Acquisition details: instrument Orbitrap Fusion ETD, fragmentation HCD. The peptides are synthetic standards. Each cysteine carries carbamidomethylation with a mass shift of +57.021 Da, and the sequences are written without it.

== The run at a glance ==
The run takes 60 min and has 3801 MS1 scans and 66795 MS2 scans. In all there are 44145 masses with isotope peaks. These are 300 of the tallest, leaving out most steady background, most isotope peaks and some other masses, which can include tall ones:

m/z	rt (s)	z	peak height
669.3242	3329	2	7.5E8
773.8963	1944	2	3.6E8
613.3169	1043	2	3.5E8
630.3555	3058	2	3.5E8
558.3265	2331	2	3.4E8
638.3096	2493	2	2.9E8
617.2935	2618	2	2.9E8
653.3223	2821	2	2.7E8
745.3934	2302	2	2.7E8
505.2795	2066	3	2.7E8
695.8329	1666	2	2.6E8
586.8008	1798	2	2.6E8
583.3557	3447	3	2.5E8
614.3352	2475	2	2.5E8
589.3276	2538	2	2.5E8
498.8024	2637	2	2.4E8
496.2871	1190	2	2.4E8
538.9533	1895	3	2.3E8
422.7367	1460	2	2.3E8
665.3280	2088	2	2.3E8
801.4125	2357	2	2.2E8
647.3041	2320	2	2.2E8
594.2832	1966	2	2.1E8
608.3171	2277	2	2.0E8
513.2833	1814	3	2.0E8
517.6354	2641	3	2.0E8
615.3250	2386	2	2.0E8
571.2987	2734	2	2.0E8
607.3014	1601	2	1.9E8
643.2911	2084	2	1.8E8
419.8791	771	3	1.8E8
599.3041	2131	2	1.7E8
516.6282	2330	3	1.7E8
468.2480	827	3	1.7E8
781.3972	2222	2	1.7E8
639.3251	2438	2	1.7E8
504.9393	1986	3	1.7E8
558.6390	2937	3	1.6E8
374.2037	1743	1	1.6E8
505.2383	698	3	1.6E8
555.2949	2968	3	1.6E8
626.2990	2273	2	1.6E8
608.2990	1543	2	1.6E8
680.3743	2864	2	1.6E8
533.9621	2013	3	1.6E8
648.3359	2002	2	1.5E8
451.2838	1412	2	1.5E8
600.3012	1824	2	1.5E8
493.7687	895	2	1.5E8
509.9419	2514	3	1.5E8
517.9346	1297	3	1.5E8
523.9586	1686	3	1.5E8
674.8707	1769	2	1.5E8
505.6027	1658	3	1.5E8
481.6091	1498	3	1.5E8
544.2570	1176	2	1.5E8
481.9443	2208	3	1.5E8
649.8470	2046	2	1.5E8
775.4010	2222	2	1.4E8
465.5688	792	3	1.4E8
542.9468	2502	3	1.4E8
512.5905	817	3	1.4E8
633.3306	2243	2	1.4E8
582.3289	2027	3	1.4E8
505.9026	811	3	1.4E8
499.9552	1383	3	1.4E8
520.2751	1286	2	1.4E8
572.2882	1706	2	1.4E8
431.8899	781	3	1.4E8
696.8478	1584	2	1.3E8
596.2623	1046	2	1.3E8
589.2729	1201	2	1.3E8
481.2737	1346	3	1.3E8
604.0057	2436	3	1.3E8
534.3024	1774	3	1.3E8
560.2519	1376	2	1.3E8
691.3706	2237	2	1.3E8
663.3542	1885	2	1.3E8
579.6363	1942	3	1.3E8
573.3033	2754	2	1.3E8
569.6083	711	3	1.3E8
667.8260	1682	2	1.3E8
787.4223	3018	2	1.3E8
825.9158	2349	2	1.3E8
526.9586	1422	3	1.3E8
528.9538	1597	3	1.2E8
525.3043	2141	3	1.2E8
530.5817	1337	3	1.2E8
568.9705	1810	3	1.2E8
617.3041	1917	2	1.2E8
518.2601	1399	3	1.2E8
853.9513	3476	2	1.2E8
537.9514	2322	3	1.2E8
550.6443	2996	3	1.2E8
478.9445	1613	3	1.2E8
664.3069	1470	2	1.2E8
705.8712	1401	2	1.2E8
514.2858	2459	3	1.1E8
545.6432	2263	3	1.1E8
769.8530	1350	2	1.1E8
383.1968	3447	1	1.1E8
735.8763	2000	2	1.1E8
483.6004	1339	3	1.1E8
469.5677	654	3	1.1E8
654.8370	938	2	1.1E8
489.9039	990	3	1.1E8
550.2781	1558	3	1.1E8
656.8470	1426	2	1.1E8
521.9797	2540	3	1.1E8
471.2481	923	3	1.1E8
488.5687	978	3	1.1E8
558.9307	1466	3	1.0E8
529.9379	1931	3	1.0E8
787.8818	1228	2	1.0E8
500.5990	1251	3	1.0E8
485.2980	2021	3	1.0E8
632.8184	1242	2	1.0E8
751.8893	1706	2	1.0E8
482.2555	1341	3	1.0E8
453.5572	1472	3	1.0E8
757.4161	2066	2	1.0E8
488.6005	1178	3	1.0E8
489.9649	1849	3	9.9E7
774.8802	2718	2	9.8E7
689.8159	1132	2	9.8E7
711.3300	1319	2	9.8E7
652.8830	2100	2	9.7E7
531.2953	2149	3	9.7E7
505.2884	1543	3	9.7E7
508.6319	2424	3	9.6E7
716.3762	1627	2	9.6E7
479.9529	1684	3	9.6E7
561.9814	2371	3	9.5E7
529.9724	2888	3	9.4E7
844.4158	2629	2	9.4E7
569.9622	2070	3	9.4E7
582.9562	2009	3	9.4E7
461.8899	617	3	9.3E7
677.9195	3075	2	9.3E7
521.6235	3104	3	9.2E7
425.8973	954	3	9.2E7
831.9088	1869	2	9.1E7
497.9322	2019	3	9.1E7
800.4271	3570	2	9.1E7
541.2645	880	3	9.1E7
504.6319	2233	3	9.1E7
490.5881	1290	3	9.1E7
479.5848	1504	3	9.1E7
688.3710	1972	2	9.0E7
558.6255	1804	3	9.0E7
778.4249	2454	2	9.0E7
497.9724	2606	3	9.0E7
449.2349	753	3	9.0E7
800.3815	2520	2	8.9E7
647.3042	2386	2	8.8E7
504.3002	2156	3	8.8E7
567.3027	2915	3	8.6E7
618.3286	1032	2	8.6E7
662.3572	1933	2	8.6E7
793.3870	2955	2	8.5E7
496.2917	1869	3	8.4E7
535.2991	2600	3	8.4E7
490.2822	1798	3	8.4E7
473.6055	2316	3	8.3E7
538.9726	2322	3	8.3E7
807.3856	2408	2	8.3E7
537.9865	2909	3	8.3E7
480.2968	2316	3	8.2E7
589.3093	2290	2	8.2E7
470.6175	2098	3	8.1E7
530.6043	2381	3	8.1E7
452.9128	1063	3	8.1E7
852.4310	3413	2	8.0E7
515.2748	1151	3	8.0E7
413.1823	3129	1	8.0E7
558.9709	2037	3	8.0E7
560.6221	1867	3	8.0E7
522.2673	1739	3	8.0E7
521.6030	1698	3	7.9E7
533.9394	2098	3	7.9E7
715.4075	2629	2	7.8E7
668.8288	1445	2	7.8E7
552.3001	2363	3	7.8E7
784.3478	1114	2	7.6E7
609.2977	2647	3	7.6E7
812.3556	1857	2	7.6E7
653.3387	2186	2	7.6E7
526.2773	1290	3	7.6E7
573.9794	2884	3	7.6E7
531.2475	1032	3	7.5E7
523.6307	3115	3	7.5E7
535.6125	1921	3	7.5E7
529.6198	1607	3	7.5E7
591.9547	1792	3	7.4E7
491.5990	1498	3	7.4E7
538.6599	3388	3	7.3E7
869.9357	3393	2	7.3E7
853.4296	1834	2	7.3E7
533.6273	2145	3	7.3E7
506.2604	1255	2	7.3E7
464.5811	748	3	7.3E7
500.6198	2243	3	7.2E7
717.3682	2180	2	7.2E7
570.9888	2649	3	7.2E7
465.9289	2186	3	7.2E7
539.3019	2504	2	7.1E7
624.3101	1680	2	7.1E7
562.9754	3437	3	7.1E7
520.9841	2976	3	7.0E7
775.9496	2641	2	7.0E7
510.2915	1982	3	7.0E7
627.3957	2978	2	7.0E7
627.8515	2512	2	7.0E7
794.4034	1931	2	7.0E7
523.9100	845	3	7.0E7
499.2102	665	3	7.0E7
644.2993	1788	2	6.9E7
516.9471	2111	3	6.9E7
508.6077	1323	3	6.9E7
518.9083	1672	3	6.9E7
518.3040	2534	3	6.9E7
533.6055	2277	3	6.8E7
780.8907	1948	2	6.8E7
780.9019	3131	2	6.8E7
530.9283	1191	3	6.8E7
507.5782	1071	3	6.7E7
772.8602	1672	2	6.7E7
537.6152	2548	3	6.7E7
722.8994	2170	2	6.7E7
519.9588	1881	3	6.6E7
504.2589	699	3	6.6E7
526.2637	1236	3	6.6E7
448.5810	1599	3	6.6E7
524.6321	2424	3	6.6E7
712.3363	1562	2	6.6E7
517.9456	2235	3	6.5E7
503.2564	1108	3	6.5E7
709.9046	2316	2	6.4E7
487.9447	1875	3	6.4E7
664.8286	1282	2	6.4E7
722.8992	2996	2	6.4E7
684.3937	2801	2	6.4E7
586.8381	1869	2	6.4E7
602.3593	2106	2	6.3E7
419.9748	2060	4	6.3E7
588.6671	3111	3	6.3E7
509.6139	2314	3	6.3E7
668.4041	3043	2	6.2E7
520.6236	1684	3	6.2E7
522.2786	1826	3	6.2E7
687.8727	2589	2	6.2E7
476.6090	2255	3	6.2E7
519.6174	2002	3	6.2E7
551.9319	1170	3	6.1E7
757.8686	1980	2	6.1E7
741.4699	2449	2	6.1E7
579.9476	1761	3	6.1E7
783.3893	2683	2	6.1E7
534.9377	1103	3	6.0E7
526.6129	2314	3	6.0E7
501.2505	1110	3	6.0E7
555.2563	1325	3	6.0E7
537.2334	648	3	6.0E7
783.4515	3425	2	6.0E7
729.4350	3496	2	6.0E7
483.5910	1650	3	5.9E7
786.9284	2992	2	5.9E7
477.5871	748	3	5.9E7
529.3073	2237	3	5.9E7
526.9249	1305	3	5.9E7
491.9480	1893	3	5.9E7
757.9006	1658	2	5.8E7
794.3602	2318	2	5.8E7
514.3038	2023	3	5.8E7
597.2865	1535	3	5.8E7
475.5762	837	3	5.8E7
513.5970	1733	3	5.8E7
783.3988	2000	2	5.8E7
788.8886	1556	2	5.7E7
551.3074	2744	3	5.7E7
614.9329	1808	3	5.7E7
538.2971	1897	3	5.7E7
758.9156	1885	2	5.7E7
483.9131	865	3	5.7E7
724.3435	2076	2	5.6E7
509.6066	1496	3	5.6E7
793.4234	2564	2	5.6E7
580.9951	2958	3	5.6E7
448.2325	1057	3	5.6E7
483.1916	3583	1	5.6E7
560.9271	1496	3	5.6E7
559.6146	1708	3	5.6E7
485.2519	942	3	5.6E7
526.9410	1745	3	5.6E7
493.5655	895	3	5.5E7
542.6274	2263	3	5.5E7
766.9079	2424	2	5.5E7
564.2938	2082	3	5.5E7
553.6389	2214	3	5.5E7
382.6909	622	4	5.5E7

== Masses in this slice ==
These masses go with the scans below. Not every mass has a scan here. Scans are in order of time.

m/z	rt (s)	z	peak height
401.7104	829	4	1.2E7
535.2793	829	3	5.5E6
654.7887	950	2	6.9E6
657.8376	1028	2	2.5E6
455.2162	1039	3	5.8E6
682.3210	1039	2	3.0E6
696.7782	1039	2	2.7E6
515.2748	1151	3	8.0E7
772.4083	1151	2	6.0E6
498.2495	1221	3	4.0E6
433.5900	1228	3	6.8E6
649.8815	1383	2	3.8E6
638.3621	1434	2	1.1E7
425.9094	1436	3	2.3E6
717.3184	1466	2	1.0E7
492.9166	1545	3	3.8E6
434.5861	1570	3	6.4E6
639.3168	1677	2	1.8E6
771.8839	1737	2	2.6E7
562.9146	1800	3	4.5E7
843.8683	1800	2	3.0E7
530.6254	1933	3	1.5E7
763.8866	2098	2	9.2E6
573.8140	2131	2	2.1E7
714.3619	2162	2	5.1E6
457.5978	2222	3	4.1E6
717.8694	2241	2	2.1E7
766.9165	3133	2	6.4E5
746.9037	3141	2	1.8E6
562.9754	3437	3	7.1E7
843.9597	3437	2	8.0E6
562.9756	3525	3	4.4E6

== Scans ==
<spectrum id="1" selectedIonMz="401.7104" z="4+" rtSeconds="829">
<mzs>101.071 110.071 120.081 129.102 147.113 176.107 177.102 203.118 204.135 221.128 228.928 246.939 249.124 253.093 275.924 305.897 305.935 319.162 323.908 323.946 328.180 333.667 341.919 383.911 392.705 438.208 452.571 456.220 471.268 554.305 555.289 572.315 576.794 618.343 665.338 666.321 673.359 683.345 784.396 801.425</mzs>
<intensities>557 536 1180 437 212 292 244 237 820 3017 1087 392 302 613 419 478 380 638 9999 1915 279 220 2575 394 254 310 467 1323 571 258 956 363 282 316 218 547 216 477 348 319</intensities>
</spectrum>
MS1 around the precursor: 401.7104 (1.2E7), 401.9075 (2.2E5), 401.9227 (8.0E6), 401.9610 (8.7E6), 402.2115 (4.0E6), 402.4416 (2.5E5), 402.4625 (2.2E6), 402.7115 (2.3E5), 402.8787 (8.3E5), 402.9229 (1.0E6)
Best hit: TFVRSQTTQVHDGK, probability 99%
Fragment annotation:
221.128  a2
456.220  y4
120.081  imm(F)
555.289  y5
204.135  y2
319.162  y3
471.268  internal VRSQ
101.071  imm(Q)
666.321  y6-NH3
110.071  imm(H)
683.345  y6
452.571  y12+++
129.102  y1-H2O
784.396  y7
438.208  y4-H2O
249.124  b2
392.705  y7++
333.667  y6-NH3++
665.338  y6-H2O
147.113  y1

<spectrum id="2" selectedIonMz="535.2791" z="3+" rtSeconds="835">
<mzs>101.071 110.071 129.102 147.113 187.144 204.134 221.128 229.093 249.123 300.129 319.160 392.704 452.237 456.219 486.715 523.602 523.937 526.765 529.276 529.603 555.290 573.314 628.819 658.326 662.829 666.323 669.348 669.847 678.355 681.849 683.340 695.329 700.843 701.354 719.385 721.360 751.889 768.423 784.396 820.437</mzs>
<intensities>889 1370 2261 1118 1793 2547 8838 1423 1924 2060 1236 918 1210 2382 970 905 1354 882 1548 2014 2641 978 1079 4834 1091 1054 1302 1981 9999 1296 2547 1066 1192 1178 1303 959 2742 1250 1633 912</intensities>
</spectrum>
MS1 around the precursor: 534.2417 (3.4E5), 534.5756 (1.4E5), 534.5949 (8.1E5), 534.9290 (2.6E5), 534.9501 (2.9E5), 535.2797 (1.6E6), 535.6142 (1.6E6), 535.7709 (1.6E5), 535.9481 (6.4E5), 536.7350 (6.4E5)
Same neutral mass as scan 1, at another charge and at about the same time. Shared peaks include that scan's y1, y2, y3, y4, y5, y6, y7 and y7++.
Best hit: TFVRSQTTQVHDGK, probability 99%
Fragment annotation:
678.355  y12++
221.128  a2
751.889  y13++
555.290  y5
204.134  y2
683.340  y6
456.219  y4
129.102  y1-H2O
529.603  precursor-NH3+++
669.847  y12-NH3++
249.123  b2
784.396  y7
529.276  precursor-H2O+++
110.071  imm(H)
719.385  b6
669.348  y12-H2O++
319.160  y3
452.237  b8-H2O++
700.843  b12++
701.354  b12++ isotope
147.113  y1
628.819  y11++
666.323  y6-NH3
573.314  b5-H2O
392.704  y7++
820.437  b7
101.071  imm(Q)

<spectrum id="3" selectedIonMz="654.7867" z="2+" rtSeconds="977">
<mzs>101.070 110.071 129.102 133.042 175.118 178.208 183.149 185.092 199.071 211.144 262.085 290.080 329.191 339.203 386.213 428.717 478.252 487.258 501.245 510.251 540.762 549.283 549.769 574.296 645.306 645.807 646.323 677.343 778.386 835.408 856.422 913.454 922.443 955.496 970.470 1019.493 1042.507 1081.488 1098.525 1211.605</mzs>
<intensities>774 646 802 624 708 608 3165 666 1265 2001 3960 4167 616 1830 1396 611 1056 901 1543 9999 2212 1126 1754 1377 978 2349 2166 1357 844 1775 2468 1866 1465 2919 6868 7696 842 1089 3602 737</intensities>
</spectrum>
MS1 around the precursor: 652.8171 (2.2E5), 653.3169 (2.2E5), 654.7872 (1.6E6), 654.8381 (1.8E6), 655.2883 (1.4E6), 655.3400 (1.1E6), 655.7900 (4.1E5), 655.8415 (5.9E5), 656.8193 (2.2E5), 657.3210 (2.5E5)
Best hit: CEPSGTGAGIM[Oxidation]GR, probability 99%
Fragment annotation:
510.251  y11++
1019.493  y11
290.080  b2
262.085  a2
955.496  y11-CH4SO
835.408  y9
501.245  y11-H2O++
922.443  y10
677.343  y7
549.283  y5
478.252  y11-CH4SO++
778.386  y8
175.118  y1
185.092  internal PS
133.042  a1

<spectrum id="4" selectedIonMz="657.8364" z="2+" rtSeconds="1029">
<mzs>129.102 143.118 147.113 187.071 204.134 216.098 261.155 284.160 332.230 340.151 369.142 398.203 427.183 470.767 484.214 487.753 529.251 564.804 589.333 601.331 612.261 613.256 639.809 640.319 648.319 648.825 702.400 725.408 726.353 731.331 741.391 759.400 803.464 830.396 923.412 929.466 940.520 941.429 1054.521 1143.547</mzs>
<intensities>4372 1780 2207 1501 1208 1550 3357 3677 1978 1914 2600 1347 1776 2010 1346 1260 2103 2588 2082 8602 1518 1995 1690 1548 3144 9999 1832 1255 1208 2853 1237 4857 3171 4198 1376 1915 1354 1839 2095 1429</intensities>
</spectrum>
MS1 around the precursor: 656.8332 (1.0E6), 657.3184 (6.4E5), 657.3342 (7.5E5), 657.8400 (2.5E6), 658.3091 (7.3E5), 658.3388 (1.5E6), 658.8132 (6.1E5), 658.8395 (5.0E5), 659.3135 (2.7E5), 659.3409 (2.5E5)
Best hit: GETSHTISQLNK, probability 99%
Fragment annotation:
648.825  precursor-H2O++
129.102  y1-H2O
261.155  y2
803.464  y7
564.804  y10++
147.113  y1
1054.521  b10
589.333  y5
470.767  y8++
613.256  b6
941.429  b9
187.071  b2
923.412  b9-H2O
940.520  y8
726.353  b7

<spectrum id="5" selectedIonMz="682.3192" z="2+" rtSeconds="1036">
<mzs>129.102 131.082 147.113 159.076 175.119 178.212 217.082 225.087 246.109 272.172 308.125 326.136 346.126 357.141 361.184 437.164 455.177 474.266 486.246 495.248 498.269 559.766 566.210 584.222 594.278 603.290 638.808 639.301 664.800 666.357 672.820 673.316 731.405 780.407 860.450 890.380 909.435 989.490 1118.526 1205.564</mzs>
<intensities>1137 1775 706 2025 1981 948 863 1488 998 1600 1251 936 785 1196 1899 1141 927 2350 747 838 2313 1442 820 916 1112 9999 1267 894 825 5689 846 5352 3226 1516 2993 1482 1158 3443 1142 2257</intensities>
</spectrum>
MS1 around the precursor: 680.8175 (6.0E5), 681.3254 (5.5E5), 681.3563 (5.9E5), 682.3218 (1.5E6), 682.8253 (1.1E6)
Best hit: SASEEEKELGER, probability 99%
Fragment annotation:
673.316  precursor-H2O++
989.490  y8
731.405  y6
860.450  y7
474.266  y4
1205.564  y10
159.076  b2
175.119  y1
361.184  y3
131.082  a2
890.380  b8
559.766  y9++
638.808  y11++
357.141  b4-H2O
1118.526  y9
594.278  y10-H2O++
246.109  b3
639.301  y11++ isotope
217.082  internal SE
495.248  y8++
346.126  internal SEE
486.246  y8-H2O++

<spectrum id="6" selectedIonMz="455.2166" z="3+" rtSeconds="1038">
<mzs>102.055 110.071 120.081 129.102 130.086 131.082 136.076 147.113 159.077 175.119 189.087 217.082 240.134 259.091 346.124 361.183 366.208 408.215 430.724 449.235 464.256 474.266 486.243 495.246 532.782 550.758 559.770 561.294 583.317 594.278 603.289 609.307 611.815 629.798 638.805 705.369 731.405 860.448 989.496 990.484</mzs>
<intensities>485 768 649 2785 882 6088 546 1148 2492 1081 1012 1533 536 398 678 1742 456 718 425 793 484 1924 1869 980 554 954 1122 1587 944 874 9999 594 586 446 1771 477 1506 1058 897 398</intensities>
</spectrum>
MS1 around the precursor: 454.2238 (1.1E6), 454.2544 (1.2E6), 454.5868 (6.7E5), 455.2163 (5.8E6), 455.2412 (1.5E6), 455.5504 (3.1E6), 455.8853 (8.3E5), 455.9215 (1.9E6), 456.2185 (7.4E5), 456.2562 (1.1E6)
The same neutral mass as scan 5, at another charge and at about the same time. Shared peaks include that scan's y3, y4, y6, y7, y8, y8++, y9++ and y11++.
Best hit: SASEEEKELGER, probability 99%
Fragment annotation:
131.082  a2
159.077  b2
474.266  y4
486.243  y8-H2O++
638.805  y11++
361.183  y3
217.082  internal SE
731.405  y6
559.770  y9++
175.119  y1
860.448  y7
189.087  internal SE-CO
495.246  y8++
989.496  y8
594.278  y10-H2O++
346.124  internal SEE
102.055  imm(E)
366.208  y6++
629.798  y11-H2O++
430.724  y7++
259.091  internal EE
990.484  y8 isotope

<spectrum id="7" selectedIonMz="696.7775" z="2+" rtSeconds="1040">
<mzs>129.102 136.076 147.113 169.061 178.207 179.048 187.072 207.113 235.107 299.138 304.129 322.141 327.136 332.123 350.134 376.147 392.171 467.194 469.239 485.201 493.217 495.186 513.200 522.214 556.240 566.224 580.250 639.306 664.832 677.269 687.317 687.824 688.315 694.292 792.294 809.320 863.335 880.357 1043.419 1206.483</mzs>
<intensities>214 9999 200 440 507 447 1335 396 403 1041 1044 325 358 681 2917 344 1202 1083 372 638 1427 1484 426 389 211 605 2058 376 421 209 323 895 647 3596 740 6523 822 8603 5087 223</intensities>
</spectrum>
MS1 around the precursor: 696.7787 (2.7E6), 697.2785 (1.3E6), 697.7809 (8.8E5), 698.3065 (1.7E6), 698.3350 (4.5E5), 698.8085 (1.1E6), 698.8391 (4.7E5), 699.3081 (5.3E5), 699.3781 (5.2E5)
Best hit: EGYYADNSTGRC, probability 99%
Fragment annotation:
136.076  imm(Y)
880.357  y8
809.320  y7
1043.419  y9
694.292  y6
350.134  b3
580.250  y5
495.186  b4-H2O
493.217  y4
187.072  b2
392.171  y3
299.138  internal YY-CO
863.335  y8-NH3
792.294  y7-NH3
332.123  b3-H2O
485.201  a4
566.224  b5-H2O
179.048  y1
169.061  b2-H2O
513.200  b4
235.107  internal YA
207.113  internal YA-CO
522.214  y9++
327.136  internal YY
322.141  a3
1206.483  y10
677.269  y6-NH3

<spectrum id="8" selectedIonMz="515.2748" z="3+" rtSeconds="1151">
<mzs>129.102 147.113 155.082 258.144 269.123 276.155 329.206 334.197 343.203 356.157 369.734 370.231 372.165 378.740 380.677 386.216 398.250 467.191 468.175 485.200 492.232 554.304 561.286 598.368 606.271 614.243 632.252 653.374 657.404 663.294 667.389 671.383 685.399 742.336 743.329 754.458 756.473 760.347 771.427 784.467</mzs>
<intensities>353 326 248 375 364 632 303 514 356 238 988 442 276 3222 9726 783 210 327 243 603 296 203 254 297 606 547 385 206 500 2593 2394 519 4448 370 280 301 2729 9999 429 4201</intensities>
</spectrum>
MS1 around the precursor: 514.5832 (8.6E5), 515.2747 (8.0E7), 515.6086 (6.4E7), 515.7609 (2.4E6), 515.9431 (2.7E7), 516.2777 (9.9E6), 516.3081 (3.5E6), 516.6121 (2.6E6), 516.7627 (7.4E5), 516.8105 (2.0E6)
Best hit: LQRISSVPGNSEEK, probability 99%
Fragment annotation:
760.347  y7
380.677  y7++
685.399  b6
784.467  b7
756.473  a7
663.294  y6
667.389  b6-H2O
276.155  y2
606.271  y5
485.200  internal PGNSE
614.243  internal PGNSEE
334.197  b6-H2O++
657.404  a6
258.144  y2-H2O
742.336  y7-H2O
269.123  internal PGN
343.203  b6++
129.102  y1-H2O
147.113  y1
598.368  b5
492.232  y4
743.329  y7-H2O isotope
372.165  y7-NH3++
155.082  internal PG
356.157  internal PGNS
398.250  b3

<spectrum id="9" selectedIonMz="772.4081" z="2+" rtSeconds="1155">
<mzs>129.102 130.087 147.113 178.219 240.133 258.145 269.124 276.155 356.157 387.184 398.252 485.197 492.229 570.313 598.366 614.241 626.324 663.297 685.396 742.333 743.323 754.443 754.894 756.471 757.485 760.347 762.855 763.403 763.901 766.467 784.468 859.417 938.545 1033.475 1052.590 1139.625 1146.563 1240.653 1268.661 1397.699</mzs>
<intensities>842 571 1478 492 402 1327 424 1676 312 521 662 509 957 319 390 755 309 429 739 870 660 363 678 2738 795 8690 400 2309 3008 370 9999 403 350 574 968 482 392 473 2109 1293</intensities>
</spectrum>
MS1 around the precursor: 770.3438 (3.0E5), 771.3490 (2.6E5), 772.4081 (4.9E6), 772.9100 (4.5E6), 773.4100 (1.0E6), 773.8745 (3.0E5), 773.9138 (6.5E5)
The same neutral mass as scan 8, in a different charge state and at about the same time. Shared peaks include that scan's b5, b6, b7, y1, y2, y4, y6 and y7.
Best hit: LQRISSVPGNSEEK, probability 99%
Fragment annotation:
784.468  b7
760.347  y7
763.901  precursor-NH3++
756.471  a7
763.403  precursor-H2O++
1268.661  b12
276.155  y2
147.113  y1
258.145  y2-H2O
1397.699  b13
1052.590  b10
492.229  y4
742.333  y7-H2O
129.102  y1-H2O
757.485  a7 isotope
614.241  internal PGNSEE
685.396  b6
398.252  b3
743.323  y7-NH3
1033.475  y10
130.087  y1-NH3
387.184  y3-H2O
485.197  internal PGNSE
1139.625  b11
1240.653  a12
663.297  y6
269.124  internal PGN
859.417  y8
1146.563  y11
598.366  b5
766.467  b7-H2O
938.545  b9
570.313  b11++
356.157  internal PGNS
626.324  b12-NH3++

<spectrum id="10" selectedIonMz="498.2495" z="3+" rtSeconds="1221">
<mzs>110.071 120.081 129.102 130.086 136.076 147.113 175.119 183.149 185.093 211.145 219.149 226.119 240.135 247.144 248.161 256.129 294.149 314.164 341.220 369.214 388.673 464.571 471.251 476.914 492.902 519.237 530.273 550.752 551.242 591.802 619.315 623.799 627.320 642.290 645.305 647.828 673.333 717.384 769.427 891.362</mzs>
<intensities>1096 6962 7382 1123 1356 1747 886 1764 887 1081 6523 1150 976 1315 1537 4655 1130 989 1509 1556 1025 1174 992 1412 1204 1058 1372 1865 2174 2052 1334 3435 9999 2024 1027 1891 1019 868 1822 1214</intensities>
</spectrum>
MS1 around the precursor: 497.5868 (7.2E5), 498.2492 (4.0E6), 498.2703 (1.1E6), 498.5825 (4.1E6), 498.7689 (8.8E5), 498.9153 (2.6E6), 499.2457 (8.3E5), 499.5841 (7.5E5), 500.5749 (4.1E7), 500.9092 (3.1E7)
Best hit: FVKQVDMDHVM[Oxidation]K, probability 99%
Fragment annotation:
129.102  y1-H2O
120.081  imm(F)
219.149  a2
623.799  y10++
551.242  y9-NH3++
591.802  y10-CH4SO++
550.752  b9++
147.113  y1
476.914  precursor-CH4SO+++
530.273  y4
247.144  b2
891.362  y7
294.149  y2
130.086  y1-NH3
110.071  imm(H)
645.305  y5
388.673  y6++
673.333  y11++
471.251  internal KQVD
717.384  b6

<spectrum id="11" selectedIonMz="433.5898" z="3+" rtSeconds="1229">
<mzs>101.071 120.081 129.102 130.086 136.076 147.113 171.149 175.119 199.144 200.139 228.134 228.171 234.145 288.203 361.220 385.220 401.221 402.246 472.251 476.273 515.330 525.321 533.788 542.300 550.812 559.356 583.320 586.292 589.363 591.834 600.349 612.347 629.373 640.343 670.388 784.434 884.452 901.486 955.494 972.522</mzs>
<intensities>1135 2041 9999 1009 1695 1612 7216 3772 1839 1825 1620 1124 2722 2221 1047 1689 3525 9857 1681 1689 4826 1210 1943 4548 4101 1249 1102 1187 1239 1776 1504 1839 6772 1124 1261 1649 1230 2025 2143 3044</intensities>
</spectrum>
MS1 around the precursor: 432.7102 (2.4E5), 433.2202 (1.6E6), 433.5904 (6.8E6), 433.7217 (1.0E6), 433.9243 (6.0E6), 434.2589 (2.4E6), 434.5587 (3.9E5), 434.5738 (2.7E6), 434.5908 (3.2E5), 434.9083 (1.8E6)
Best hit: VVKASGQNLNLR, probability 99%
Fragment annotation:
402.246  y3
171.149  a2
629.373  y5
515.330  y4
542.300  y10-NH3++
550.812  y10++
175.119  y1
972.522  y9
288.203  y2
955.494  y9-NH3
901.486  y8
199.144  b2
612.347  y5-NH3
200.139  internal KA
591.834  y11-NH3++
385.220  y3-NH3
784.434  b8
228.134  internal NL
600.349  y11++
670.388  b7
884.452  y8-NH3
101.071  imm(Q)
228.171  internal VK

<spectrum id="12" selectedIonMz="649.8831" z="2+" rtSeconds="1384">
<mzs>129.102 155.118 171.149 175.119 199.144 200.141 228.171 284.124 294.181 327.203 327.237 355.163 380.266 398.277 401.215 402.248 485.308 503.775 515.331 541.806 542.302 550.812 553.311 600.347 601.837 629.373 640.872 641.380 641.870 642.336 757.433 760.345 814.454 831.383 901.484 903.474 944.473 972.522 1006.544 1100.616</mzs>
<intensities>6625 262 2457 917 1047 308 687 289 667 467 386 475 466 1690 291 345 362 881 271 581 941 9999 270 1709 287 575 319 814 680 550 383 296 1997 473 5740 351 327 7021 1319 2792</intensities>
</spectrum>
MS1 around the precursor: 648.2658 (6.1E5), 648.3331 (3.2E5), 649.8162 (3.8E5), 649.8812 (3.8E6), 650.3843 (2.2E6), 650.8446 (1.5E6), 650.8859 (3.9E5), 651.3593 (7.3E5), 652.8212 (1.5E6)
The same neutral mass as scan 11, in a different charge state, but 3 min later. The peaks in common include scan 11's y1, y3, y4, y5, y8, y9, y10++ and y11++.
Best hit: VVKASGQNLNLR, probability 99%
Fragment annotation:
550.812  y10++
972.522  y9
901.484  y8
1100.616  y10
171.149  a2
814.454  y7
600.347  y11++
398.277  b4
199.144  b2
542.302  y10-NH3++
175.119  y1
228.171  internal VK
541.806  y10-H2O++
629.373  y5
380.266  b4-H2O
327.237  b3
757.433  y6
485.308  b5
402.248  y3
640.872  precursor-H2O++
200.141  internal KA
515.331  y4

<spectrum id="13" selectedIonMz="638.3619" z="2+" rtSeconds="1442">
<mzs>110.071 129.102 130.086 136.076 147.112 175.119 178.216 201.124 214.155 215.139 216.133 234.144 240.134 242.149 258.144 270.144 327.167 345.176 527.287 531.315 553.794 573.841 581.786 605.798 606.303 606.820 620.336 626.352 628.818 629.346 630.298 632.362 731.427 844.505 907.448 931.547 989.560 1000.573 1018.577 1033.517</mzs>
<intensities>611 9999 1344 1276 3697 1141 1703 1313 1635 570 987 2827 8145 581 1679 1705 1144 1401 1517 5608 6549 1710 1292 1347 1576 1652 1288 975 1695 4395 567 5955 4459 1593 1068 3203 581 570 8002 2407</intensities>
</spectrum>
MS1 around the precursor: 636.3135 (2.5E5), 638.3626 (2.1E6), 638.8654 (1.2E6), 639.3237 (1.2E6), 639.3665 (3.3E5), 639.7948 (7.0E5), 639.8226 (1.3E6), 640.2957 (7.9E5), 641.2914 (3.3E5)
Best hit: EKSSLVTPSISK, probability 99%
Fragment annotation:
129.102  y1-H2O
240.134  b2-H2O
1018.577  y10
632.362  y6
531.315  y5
731.427  y7
629.346  precursor-H2O++
147.112  y1
931.547  y9
234.144  y2
573.841  y11++
258.144  b2
844.505  y8
527.287  b5-H2O
345.176  b3
130.086  y1-NH3
201.124  internal SL
327.167  b3-H2O
216.133  y2-H2O
626.352  b6-H2O
1000.573  y10-H2O

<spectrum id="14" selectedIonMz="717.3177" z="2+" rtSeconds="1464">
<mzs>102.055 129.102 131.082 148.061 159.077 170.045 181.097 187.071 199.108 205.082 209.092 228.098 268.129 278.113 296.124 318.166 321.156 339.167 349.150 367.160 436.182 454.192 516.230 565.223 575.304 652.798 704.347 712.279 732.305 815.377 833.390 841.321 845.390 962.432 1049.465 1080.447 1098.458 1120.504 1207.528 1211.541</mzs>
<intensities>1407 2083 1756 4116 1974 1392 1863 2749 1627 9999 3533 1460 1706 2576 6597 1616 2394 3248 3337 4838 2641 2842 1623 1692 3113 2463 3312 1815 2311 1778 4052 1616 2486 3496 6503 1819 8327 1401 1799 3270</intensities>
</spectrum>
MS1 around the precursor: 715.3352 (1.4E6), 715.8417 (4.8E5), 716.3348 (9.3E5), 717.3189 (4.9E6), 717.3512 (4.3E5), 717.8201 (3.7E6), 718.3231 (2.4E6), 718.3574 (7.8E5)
Best hit: EPSASEEEKELGE, probability 99%
Fragment annotation:
205.082  y2
1098.458  b10-H2O
296.124  b3-H2O
1049.465  y9
367.160  b4-H2O
148.061  y1
833.390  y7
209.092  b2-H2O
962.432  y8
704.347  y6
1211.541  b11-H2O
575.304  y5
454.192  b5-H2O
187.071  y2-H2O
652.798  y12++
159.077  internal SA
712.279  b7-H2O
1207.528  y11
815.377  y7-H2O
131.082  internal SA-CO
199.108  a2
516.230  y9-H2O++
318.166  y3
841.321  b8-H2O
102.055  a1
1120.504  y10

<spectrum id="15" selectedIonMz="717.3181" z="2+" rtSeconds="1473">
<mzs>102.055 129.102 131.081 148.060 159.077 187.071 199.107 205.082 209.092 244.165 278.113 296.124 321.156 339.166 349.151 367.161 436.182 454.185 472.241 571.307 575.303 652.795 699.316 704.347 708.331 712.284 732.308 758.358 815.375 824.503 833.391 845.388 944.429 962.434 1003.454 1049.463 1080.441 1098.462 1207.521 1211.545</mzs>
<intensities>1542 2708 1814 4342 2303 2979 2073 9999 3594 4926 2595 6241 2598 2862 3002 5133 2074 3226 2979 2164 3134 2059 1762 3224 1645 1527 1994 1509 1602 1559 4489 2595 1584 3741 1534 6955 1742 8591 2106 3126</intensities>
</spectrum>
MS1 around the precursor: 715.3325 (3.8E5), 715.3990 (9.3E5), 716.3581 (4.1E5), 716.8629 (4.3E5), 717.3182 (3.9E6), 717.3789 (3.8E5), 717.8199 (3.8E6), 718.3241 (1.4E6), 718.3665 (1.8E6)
Same precursor as scan 14 and at about the same time. Recurring here: that scan's y2, y5, y6, y7, y8, y9, y11 and y12++.
Best hit: EPSASEEEKELGE, probability 99%
Fragment annotation:
205.082  y2
1098.462  b10-H2O
1049.463  y9
296.124  b3-H2O
367.161  b4-H2O
833.391  y7
148.060  y1
962.434  y8
209.092  b2-H2O
704.347  y6
575.303  y5
1211.545  b11-H2O
187.071  y2-H2O
159.077  internal SA
1207.521  y11
199.107  a2
652.795  y12++
131.081  internal SA-CO
815.375  y7-H2O
944.429  y8-H2O
102.055  a1
712.284  b7-H2O

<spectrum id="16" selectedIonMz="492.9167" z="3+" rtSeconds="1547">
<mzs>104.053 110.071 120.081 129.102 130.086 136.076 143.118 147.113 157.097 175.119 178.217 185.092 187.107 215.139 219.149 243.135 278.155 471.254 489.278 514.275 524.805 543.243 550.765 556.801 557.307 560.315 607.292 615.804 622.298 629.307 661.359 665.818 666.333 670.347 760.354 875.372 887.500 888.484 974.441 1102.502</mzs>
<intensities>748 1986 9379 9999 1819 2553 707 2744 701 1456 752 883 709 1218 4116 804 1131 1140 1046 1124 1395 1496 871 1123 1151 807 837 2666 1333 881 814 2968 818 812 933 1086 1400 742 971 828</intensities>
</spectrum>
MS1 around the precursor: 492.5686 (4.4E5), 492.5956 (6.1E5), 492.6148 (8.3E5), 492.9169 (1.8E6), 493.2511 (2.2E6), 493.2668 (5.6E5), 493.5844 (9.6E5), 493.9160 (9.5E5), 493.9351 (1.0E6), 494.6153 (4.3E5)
Compared with scan 10, the neutral mass is about 16.00 Da lighter. The peaks in common include scan 10's b9++ and y1. Moved by the same mass, divided by the ion's charge: that scan's y2 to 278.155, y4 to 514.275, y5 to 629.307, y7 to 875.372, y10++ to 615.804.
Best hit: FVKQVDMDHVMK, probability 99%
Fragment annotation:
129.102  y1-H2O
120.081  imm(F)
219.149  a2
665.818  b11++
147.113  y1
615.804  y10++
110.071  imm(H)
130.086  y1-NH3
543.243  y9-NH3++
471.254  internal KQVD
278.155  y2
514.275  y4
875.372  y7
974.441  y8
760.354  y6
629.307  y5
550.765  b9++
607.292  y10-NH3++
1102.502  y9
104.053  imm(M)

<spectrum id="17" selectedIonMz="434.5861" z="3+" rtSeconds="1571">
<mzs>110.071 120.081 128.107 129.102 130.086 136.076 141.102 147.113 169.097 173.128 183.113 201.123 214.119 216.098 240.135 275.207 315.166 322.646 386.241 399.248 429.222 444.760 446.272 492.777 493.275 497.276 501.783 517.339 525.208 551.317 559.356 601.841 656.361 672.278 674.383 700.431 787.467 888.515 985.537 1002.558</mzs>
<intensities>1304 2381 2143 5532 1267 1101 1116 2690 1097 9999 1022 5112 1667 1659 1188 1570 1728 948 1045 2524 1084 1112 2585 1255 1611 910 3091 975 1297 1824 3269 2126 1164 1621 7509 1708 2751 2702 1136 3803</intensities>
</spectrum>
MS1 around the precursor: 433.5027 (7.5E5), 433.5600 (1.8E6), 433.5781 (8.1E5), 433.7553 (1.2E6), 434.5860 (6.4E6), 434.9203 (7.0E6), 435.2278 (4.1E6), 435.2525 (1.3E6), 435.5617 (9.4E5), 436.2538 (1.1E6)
Best hit: VTVNTIDLGNKK, probability 99%
Fragment annotation:
173.128  a2
674.383  y6
129.102  y1-H2O
201.123  b2
1002.558  y9
559.356  y5
501.783  y9++
787.467  y7
888.515  y8
147.113  y1
446.272  y4
601.841  y11++
551.317  y10++
315.166  internal TVN
214.119  internal VN
216.098  internal NT
275.207  y2
130.086  y1-NH3
492.777  y9-H2O++
985.537  y9-NH3
444.760  y8++
183.113  b2-H2O
497.276  b5-H2O

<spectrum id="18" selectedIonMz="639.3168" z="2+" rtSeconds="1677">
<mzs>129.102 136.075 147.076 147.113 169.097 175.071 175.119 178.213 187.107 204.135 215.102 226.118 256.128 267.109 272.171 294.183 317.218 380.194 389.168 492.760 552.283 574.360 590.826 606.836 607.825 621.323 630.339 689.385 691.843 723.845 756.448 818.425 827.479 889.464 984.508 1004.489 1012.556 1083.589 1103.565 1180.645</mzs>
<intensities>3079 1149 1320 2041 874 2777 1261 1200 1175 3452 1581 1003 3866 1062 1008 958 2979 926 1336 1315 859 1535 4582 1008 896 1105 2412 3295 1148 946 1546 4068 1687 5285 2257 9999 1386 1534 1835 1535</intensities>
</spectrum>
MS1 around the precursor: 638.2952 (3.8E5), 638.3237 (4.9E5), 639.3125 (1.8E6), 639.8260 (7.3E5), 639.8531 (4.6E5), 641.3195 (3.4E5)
Best hit: SSVDAEDSGILGK, probability 99%
Fragment annotation:
1004.489  y10
889.464  y9
818.425  y8
256.128  b3-H2O
204.135  y2
689.385  y7
129.102  y1-H2O
317.218  y3
175.071  b2
147.113  y1
1103.565  y11
215.102  internal VD
574.360  y6
389.168  b4
147.076  a2
187.107  y2-NH3
552.283  y11++

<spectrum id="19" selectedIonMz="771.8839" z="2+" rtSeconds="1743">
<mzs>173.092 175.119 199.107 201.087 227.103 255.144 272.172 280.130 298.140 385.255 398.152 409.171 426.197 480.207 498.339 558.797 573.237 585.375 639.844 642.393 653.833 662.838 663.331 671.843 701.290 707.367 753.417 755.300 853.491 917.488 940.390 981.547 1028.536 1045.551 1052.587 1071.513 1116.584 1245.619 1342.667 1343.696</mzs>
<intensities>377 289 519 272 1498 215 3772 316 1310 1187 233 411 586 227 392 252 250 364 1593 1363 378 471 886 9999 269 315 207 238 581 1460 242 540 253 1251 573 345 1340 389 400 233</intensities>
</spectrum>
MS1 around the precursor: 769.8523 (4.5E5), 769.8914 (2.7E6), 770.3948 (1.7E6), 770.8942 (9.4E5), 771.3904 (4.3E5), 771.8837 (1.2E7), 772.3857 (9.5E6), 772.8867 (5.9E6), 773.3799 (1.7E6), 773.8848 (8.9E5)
Best hit: EAPEAQM[Oxidation]QGSLLPR, probability 99%
Fragment annotation:
671.843  y12++
272.172  y2
639.844  y12-CH4SO++
227.103  internal PE
917.488  y8
642.393  y6
1116.584  y10
298.140  b3
1045.551  y9
385.255  y3
663.331  y12-NH3++
426.197  internal PEAQ
853.491  y8-CH4SO
1052.587  y10-CH4SO
981.547  y9-CH4SO
199.107  internal PE-CO
662.838  y12-H2O++
409.171  b4-H2O
1342.667  y12
498.339  y4
1245.619  y11
173.092  a2
585.375  y5
280.130  b3-H2O
707.367  y13++
175.119  y1
201.087  b2
701.290  internal PEAQM[Oxidation]Q
558.797  y10++
573.237  internal PEAQM[Oxidation]
940.390  b9-H2O
755.300  b7-H2O
480.207  b5-H2O
255.144  y2-NH3

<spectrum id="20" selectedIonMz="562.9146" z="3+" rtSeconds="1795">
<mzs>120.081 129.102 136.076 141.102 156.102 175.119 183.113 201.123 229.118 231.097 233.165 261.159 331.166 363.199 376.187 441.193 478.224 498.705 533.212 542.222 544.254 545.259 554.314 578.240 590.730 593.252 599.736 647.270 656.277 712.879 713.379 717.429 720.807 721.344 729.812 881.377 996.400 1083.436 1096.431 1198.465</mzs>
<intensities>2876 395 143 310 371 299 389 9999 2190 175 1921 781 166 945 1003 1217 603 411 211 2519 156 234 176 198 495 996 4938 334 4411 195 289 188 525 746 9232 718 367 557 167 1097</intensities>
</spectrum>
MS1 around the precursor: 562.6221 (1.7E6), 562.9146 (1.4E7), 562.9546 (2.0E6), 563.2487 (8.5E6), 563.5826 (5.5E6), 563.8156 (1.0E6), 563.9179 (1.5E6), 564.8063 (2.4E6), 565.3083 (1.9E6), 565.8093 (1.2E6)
Best hit: DIFLDSDCKDDTSR, probability 99%
Fragment annotation:
201.123  a2
729.812  y12++
599.736  y10++
656.277  y11++
120.081  imm(F)
542.222  y9++
229.118  b2
233.165  internal IF-CO
441.193  y7++
1198.465  y10
376.187  b3
593.252  y5
363.199  y3
261.159  internal IF
721.344  y6
881.377  y7
478.224  y4
1083.436  y9
720.807  y12-H2O++
590.730  y10-H2O++
498.705  y8++
996.400  y8
647.270  y11-H2O++
175.119  y1
533.212  y9-H2O++

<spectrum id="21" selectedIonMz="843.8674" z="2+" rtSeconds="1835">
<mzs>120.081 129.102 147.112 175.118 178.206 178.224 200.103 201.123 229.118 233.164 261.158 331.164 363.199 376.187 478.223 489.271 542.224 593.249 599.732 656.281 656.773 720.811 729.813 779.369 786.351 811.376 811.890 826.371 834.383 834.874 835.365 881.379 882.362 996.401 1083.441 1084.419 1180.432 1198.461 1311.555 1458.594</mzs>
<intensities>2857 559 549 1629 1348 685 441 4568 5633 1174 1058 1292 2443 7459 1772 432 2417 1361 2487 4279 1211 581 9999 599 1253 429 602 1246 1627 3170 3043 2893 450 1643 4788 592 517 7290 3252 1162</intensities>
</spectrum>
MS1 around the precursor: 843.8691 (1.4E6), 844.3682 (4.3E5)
The same neutral mass as scan 20, in a different charge state. Recurring here: that scan's y7, y8, y9, y9++, y10, y10++, y11++ and y12++.
Best hit: DIFLDSDCKDDTSR, probability 99%
Fragment annotation:
729.813  y12++
376.187  b3
1198.461  y10
229.118  b2
1083.441  y9
201.123  a2
656.281  y11++
1311.555  y11
834.874  precursor-H2O++
835.365  precursor-NH3++
881.379  y7
120.081  imm(F)
599.732  y10++
363.199  y3
542.224  y9++
478.223  y4
996.401  y8
175.118  y1
593.249  y5
786.351  y13++
656.773  y11++ isotope
233.164  internal IF-CO
1458.594  y12
261.158  internal IF
720.811  y12-H2O++
1180.432  y10-H2O
489.271  b4

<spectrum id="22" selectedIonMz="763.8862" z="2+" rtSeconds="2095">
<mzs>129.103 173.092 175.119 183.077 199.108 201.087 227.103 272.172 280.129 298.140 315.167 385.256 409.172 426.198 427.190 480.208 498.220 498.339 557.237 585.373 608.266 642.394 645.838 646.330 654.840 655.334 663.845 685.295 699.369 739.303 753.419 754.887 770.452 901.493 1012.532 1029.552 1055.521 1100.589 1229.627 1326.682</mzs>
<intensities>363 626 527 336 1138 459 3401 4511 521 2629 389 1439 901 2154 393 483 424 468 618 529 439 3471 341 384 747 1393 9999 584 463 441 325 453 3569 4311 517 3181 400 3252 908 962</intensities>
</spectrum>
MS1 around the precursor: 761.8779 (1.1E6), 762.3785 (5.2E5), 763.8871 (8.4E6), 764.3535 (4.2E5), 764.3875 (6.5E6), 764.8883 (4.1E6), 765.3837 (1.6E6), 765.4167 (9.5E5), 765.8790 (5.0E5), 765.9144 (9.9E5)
Relative to scan 19, the neutral mass is about 16.00 Da lighter. Recurring here: that scan's b2, b3, y1, y2, y3, y4, y5 and y6. Moved by the same mass: scan 19's y8 to 901.493, y9 to 1029.552, y10 to 1100.589, y11 to 1229.627, y12 to 1326.682.
Best hit: EAPEAQMQGSLLPR, probability 99%
Fragment annotation:
663.845  y12++
272.172  y2
901.493  y8
770.452  y7
642.394  y6
227.103  internal PE
1100.589  y10
1029.552  y9
298.140  b3
426.198  internal PEAQ
385.256  y3
655.334  y12-NH3++
199.108  internal PE-CO
1326.682  y12
1229.627  y11
409.172  b4-H2O
654.840  y12-H2O++
173.092  a2
557.237  internal PEAQM
685.295  internal PEAQMQ
585.373  y5
175.119  y1
280.129  b3-H2O
1012.532  y9-NH3
480.208  b5-H2O
498.339  y4
699.369  y13++
201.087  b2
754.887  precursor-H2O++
739.303  b7-H2O
608.266  b6-H2O
498.220  b5
183.077  b2-H2O
753.419  y7-NH3

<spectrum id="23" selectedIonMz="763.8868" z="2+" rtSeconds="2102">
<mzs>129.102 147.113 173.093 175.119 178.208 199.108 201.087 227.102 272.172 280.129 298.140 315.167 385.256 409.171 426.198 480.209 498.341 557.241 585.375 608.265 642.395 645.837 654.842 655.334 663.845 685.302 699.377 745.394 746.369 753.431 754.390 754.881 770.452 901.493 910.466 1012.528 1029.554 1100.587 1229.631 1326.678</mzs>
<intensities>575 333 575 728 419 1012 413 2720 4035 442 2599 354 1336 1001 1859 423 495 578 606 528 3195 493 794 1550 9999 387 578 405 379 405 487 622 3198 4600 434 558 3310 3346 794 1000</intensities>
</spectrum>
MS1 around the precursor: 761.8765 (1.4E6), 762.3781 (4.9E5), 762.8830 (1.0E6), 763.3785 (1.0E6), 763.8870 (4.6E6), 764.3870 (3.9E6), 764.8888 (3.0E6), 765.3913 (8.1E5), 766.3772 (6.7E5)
The same precursor as scan 22 and at about the same time. The peaks in common include scan 22's y6, y7, y8, y9, y10, y11, y12 and y12++.
Best hit: EAPEAQMQGSLLPR, probability 99%
Fragment annotation:
663.845  y12++
901.493  y8
272.172  y2
1100.587  y10
1029.554  y9
770.452  y7
642.395  y6
227.102  internal PE
298.140  b3
426.198  internal PEAQ
655.334  y12-NH3++
385.256  y3
199.108  internal PE-CO
409.171  b4-H2O
1326.678  y12
1229.631  y11
654.842  y12-H2O++
175.119  y1
754.881  precursor-H2O++
585.375  y5
557.241  internal PEAQM
173.093  a2
1012.528  y9-NH3
608.265  b6-H2O
498.341  y4
280.129  b3-H2O
480.209  b5-H2O
201.087  b2
753.431  y7-NH3
685.302  internal PEAQMQ

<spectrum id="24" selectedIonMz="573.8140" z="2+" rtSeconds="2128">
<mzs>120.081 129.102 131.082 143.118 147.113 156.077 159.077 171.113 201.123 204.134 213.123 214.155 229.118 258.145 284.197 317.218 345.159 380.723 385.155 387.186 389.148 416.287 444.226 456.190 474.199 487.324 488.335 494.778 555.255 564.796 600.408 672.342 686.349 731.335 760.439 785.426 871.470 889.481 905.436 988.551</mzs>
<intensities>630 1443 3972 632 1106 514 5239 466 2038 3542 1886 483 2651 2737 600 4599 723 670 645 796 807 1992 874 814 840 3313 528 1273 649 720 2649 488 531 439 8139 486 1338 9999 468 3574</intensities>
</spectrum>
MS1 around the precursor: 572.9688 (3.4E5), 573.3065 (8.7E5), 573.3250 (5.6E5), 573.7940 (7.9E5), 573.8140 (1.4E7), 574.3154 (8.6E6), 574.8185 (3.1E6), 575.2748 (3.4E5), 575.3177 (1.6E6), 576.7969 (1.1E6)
Best hit: SAVECIAVLGK, probability 99%
Fragment annotation:
889.481  y8
760.439  y7
159.077  b2
317.218  y3
131.082  a2
988.551  y9
204.134  y2
487.324  y5
258.145  b3
229.118  internal VE
600.408  y6
201.123  internal VE-CO
416.287  y4
129.102  y1-H2O
871.470  y8-H2O
494.778  y9++
147.113  y1
444.226  internal CIAV
474.199  internal ECIA
389.148  internal VEC
387.186  b4
345.159  internal CIA
380.723  y7++
143.118  internal AV-CO
284.197  internal IAV
488.335  y5 isotope
171.113  internal AV
731.335  b7

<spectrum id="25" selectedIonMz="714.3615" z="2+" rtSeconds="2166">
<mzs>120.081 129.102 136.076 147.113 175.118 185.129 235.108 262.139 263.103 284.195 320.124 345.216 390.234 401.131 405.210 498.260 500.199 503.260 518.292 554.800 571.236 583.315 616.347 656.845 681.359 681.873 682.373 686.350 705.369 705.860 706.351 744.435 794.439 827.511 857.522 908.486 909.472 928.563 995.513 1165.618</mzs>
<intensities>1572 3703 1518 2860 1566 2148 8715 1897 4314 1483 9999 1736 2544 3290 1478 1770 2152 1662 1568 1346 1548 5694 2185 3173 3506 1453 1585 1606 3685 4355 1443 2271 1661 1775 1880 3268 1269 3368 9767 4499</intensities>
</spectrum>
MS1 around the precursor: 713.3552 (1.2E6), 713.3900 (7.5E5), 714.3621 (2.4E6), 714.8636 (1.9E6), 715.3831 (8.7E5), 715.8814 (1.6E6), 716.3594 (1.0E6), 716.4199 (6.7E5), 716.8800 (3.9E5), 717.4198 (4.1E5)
Best hit: DFGLSNLYQKDK, probability 99%
Fragment annotation:
320.124  b3
995.513  y8
235.108  a2
583.315  y10++
1165.618  y10
263.103  b2
129.102  y1-H2O
681.359  y5
908.486  y7
656.845  y11++
147.113  y1
390.234  y3
262.139  y2
498.260  y8++
794.439  y6
682.373  y5 isotope
120.081  imm(F)
518.292  y4
136.076  imm(Y)
405.210  internal LYQ
554.800  y9++

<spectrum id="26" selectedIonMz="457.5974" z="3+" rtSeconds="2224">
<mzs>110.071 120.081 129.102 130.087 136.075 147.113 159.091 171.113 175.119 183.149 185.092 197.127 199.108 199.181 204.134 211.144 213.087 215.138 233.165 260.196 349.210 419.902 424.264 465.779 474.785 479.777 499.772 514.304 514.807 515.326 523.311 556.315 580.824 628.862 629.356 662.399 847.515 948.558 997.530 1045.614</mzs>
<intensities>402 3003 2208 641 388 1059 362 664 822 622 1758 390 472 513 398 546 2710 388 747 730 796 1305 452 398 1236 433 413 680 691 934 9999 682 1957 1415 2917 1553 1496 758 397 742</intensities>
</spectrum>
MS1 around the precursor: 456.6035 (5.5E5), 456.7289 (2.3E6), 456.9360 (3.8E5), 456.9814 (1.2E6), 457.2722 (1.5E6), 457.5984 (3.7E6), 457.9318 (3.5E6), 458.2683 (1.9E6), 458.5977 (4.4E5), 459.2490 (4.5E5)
Best hit: IPDPTGKFNLIR, probability 99%
Fragment annotation:
523.311  y9++
120.081  imm(F)
629.356  y11++
213.087  internal PD
580.824  y10++
185.092  internal PD-CO
662.399  y5
847.515  y7
419.902  y11+++
474.785  y8++
515.326  y4
175.119  y1
349.210  y9+++
948.558  y8
1045.614  y9
514.807  y9-H2O++ isotope
514.304  y9-H2O++
171.113  internal PT-CO
183.149  a2
211.144  b2
199.108  internal PT
424.264  y7++
465.779  y8-H2O++

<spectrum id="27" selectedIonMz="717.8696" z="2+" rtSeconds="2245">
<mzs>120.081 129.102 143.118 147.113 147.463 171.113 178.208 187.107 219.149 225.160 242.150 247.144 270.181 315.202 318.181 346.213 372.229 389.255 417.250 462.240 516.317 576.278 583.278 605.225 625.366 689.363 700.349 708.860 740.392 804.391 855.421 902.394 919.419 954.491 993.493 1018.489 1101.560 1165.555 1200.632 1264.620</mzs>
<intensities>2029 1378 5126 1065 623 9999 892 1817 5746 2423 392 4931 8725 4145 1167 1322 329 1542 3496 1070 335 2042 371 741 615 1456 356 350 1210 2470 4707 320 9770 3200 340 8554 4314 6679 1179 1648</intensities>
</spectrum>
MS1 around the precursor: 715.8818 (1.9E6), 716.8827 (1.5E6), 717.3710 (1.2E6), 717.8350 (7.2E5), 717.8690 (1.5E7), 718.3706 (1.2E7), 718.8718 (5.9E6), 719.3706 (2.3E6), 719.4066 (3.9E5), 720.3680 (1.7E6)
Best hit: AVVFVDDLNM[Oxidation]PAK, probability 99%
Fragment annotation:
171.113  b2
919.419  y8
270.181  b3
1018.489  y9
1165.555  y10
219.149  internal VF-CO
143.118  a2
247.144  internal VF
855.421  y8-CH4SO
1101.560  y10-CH4SO
315.202  y3
417.250  b4
954.491  y9-CH4SO
804.391  y7
576.278  y5
120.081  imm(F)
1264.620  y11
389.255  a4
689.363  y6
129.102  y1-H2O
346.213  internal VVF
740.392  y7-CH4SO
1200.632  y11-CH4SO
462.240  y4
147.113  y1
625.366  y6-CH4SO
583.278  y10++
708.860  precursor-H2O++
516.317  b5
902.394  y8-NH3

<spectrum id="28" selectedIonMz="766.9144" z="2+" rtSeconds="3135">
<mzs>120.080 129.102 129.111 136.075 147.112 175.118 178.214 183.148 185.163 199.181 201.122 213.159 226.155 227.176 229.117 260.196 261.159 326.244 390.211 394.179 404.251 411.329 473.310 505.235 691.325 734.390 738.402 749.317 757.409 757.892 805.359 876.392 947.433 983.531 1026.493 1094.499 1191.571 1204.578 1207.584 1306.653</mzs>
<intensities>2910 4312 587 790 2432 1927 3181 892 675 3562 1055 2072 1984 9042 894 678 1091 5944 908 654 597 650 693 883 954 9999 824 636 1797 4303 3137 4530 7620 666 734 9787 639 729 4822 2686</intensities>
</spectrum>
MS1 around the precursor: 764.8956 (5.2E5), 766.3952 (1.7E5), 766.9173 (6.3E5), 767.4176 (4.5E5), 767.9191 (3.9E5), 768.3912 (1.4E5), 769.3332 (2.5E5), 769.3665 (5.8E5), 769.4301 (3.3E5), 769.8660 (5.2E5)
Best hit: ILVLFAANWDQSR, probability 99%
Fragment annotation:
1094.499  y9
227.176  b2
947.433  y8
326.244  b3
1207.584  y10
876.392  y7
199.181  a2
805.359  y6
120.080  imm(F)
1306.653  y11
213.159  internal LV
175.118  y1
261.159  internal LF
691.325  y5
390.211  y3
505.235  y4
473.310  internal LVLF
185.163  internal LV-CO
394.179  y6-H2O++
129.111  imm(R)

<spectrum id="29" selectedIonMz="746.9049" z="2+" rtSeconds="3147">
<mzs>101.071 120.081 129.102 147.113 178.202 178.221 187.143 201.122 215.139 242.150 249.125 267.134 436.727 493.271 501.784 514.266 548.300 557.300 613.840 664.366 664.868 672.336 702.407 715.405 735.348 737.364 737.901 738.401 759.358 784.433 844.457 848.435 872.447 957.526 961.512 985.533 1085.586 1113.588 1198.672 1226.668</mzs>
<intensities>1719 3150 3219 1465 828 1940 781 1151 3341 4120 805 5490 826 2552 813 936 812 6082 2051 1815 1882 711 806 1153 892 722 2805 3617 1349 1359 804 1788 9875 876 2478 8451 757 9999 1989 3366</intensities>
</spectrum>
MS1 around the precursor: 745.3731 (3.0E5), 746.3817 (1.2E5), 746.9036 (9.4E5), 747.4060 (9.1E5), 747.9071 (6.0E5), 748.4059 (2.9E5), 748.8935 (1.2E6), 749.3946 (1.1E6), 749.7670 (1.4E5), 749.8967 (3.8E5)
Best hit: TGIREDSILQLTF, probability 99%
Fragment annotation:
1113.588  b10
872.447  b8
985.533  b9
557.300  b5
267.134  y2
242.150  internal LQ
738.401  precursor-NH3++
1226.668  b11
215.139  internal LT
120.081  imm(F)
737.901  precursor-H2O++
493.271  b9++
613.840  b11++
1198.672  a11
664.868  b12++ isotope
664.366  b12++
101.071  imm(Q)
759.358  b7
201.122  internal SI
514.266  internal IRED
957.526  a9
436.727  b8++
548.300  b10-H2O++
249.125  y2-H2O
844.457  a8
187.143  internal LT-CO
1085.586  a10
672.336  b6

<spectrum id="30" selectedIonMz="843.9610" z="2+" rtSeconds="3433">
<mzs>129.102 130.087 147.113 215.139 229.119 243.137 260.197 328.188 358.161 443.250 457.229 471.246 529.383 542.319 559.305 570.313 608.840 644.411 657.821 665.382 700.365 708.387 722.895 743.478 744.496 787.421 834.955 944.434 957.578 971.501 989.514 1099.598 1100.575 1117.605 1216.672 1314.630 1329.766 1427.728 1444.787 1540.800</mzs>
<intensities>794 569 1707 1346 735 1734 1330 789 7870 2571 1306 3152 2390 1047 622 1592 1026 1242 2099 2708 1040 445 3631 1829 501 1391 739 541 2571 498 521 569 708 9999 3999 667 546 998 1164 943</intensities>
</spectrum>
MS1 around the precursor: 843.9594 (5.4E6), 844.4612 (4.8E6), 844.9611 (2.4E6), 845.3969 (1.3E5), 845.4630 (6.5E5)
Best hit: LEDLVCDVVDRILK, probability 99%
Fragment annotation:
1117.605  y9
358.161  b3
1216.672  y10
722.895  y12++
471.246  b4
665.382  y11++
443.250  a4
957.578  y8
529.383  y4
657.821  b11++
743.478  y6
243.137  b2
147.113  y1
570.313  b5
787.421  y13++
215.139  a2
260.197  y2
457.229  internal EDLV
644.411  y5
1444.787  y12
542.319  a5
608.840  y10++
1427.728  b12
1540.800  b13
129.102  y1-H2O
328.188  internal DLV
834.955  precursor-H2O++
229.119  internal DL
1100.575  y9-NH3
1314.630  b11
559.305  y9++
1099.598  y9-H2O
130.087  y1-NH3
1329.766  y11
944.434  b8

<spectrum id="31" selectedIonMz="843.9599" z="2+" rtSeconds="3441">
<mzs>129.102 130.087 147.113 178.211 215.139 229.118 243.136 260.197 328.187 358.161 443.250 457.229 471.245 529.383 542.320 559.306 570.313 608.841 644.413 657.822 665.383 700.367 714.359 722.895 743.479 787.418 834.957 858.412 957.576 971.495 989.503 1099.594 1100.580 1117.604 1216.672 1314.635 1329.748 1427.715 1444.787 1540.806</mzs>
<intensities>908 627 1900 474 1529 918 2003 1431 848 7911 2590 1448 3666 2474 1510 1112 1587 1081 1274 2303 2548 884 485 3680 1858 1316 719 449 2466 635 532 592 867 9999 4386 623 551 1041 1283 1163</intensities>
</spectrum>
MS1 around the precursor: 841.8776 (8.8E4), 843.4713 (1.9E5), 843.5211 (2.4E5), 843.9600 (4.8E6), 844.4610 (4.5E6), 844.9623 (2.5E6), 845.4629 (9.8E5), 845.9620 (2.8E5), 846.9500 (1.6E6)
The same precursor as scan 30 and at about the same time. Shared peaks include that scan's y9++, y10, y10++, y11, y11++, y12, y12++ and y13++.
Best hit: LEDLVCDVVDRILK, probability 99%
Fragment annotation:
1117.604  y9
358.161  b3
1216.672  y10
722.895  y12++
471.245  b4
443.250  a4
665.383  y11++
529.383  y4
957.576  y8
657.822  b11++
243.136  b2
147.113  y1
743.479  y6
570.313  b5
215.139  a2
542.320  a5
457.229  internal EDLV
260.197  y2
787.418  y13++
1444.787  y12
644.413  y5
1540.806  b13
559.306  y9++
608.841  y10++
1427.715  b12
229.118  internal DL
129.102  y1-H2O
1100.580  y9-NH3
328.187  internal DLV
834.957  precursor-H2O++
130.087  y1-NH3
1314.635  b11
1099.594  y9-H2O
1329.748  y11
714.359  b12++

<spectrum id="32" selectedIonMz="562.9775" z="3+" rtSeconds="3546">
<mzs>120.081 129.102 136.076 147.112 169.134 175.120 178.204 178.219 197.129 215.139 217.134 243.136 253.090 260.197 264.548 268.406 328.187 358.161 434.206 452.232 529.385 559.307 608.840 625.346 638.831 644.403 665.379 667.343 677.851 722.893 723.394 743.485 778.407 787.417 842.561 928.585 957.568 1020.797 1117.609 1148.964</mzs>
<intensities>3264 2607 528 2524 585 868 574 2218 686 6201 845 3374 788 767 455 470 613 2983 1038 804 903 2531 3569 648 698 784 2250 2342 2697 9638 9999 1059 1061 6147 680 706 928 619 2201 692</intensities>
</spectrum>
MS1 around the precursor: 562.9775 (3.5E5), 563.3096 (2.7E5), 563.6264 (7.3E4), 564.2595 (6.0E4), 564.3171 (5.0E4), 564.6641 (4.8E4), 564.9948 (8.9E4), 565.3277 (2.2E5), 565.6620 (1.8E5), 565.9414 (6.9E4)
The same neutral mass as scan 30, in a different charge state, but 2 min later. The peaks in common include that scan's y6, y8, y9, y9++, y10++, y11++, y12++ and y13++.
Best hit: LEDLVCDVVDRILK, probability 99%
Fragment annotation:
723.394  y12++ isotope
722.893  y12++
215.139  a2
787.417  y13++
608.840  y10++
243.136  b2
358.161  b3
129.102  y1-H2O
559.307  y9++
147.112  y1
665.379  y11++
1117.609  y9
778.407  y13-H2O++
743.485  y6
957.568  y8
529.385  y4
644.403  y5
260.197  y2
842.561  y7
328.187  internal DLV

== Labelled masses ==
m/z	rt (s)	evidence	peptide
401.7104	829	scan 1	TFVRSQTTQVHDGK
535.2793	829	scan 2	TFVRSQTTQVHDGK
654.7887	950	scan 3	CEPSGTGAGIM[Oxidation]GR
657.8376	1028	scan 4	GETSHTISQLNK
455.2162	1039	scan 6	SASEEEKELGER
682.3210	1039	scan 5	SASEEEKELGER
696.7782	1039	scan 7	EGYYADNSTGRC
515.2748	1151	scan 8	LQRISSVPGNSEEK
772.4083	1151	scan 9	LQRISSVPGNSEEK
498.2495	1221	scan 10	FVKQVDMDHVM[Oxidation]K
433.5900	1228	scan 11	VVKASGQNLNLR
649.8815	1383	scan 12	VVKASGQNLNLR
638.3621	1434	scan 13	EKSSLVTPSISK
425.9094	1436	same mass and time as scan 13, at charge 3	EKSSLVTPSISK
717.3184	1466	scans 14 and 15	EPSASEEEKELGE
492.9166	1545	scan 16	FVKQVDMDHVMK
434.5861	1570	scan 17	VTVNTIDLGNKK
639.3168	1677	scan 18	SSVDAEDSGILGK
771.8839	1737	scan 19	EAPEAQM[Oxidation]QGSLLPR
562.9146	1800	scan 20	DIFLDSDCKDDTSR
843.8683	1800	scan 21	DIFLDSDCKDDTSR
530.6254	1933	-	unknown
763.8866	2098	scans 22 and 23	EAPEAQMQGSLLPR
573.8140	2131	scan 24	SAVECIAVLGK
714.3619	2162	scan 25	DFGLSNLYQKDK
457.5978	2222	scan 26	IPDPTGKFNLIR
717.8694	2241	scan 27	AVVFVDDLNM[Oxidation]PAK
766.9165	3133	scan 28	ILVLFAANWDQSR
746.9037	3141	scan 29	TGIREDSILQLTF
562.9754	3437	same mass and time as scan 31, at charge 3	LEDLVCDVVDRILK
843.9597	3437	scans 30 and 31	LEDLVCDVVDRILK
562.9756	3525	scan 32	LEDLVCDVVDRILK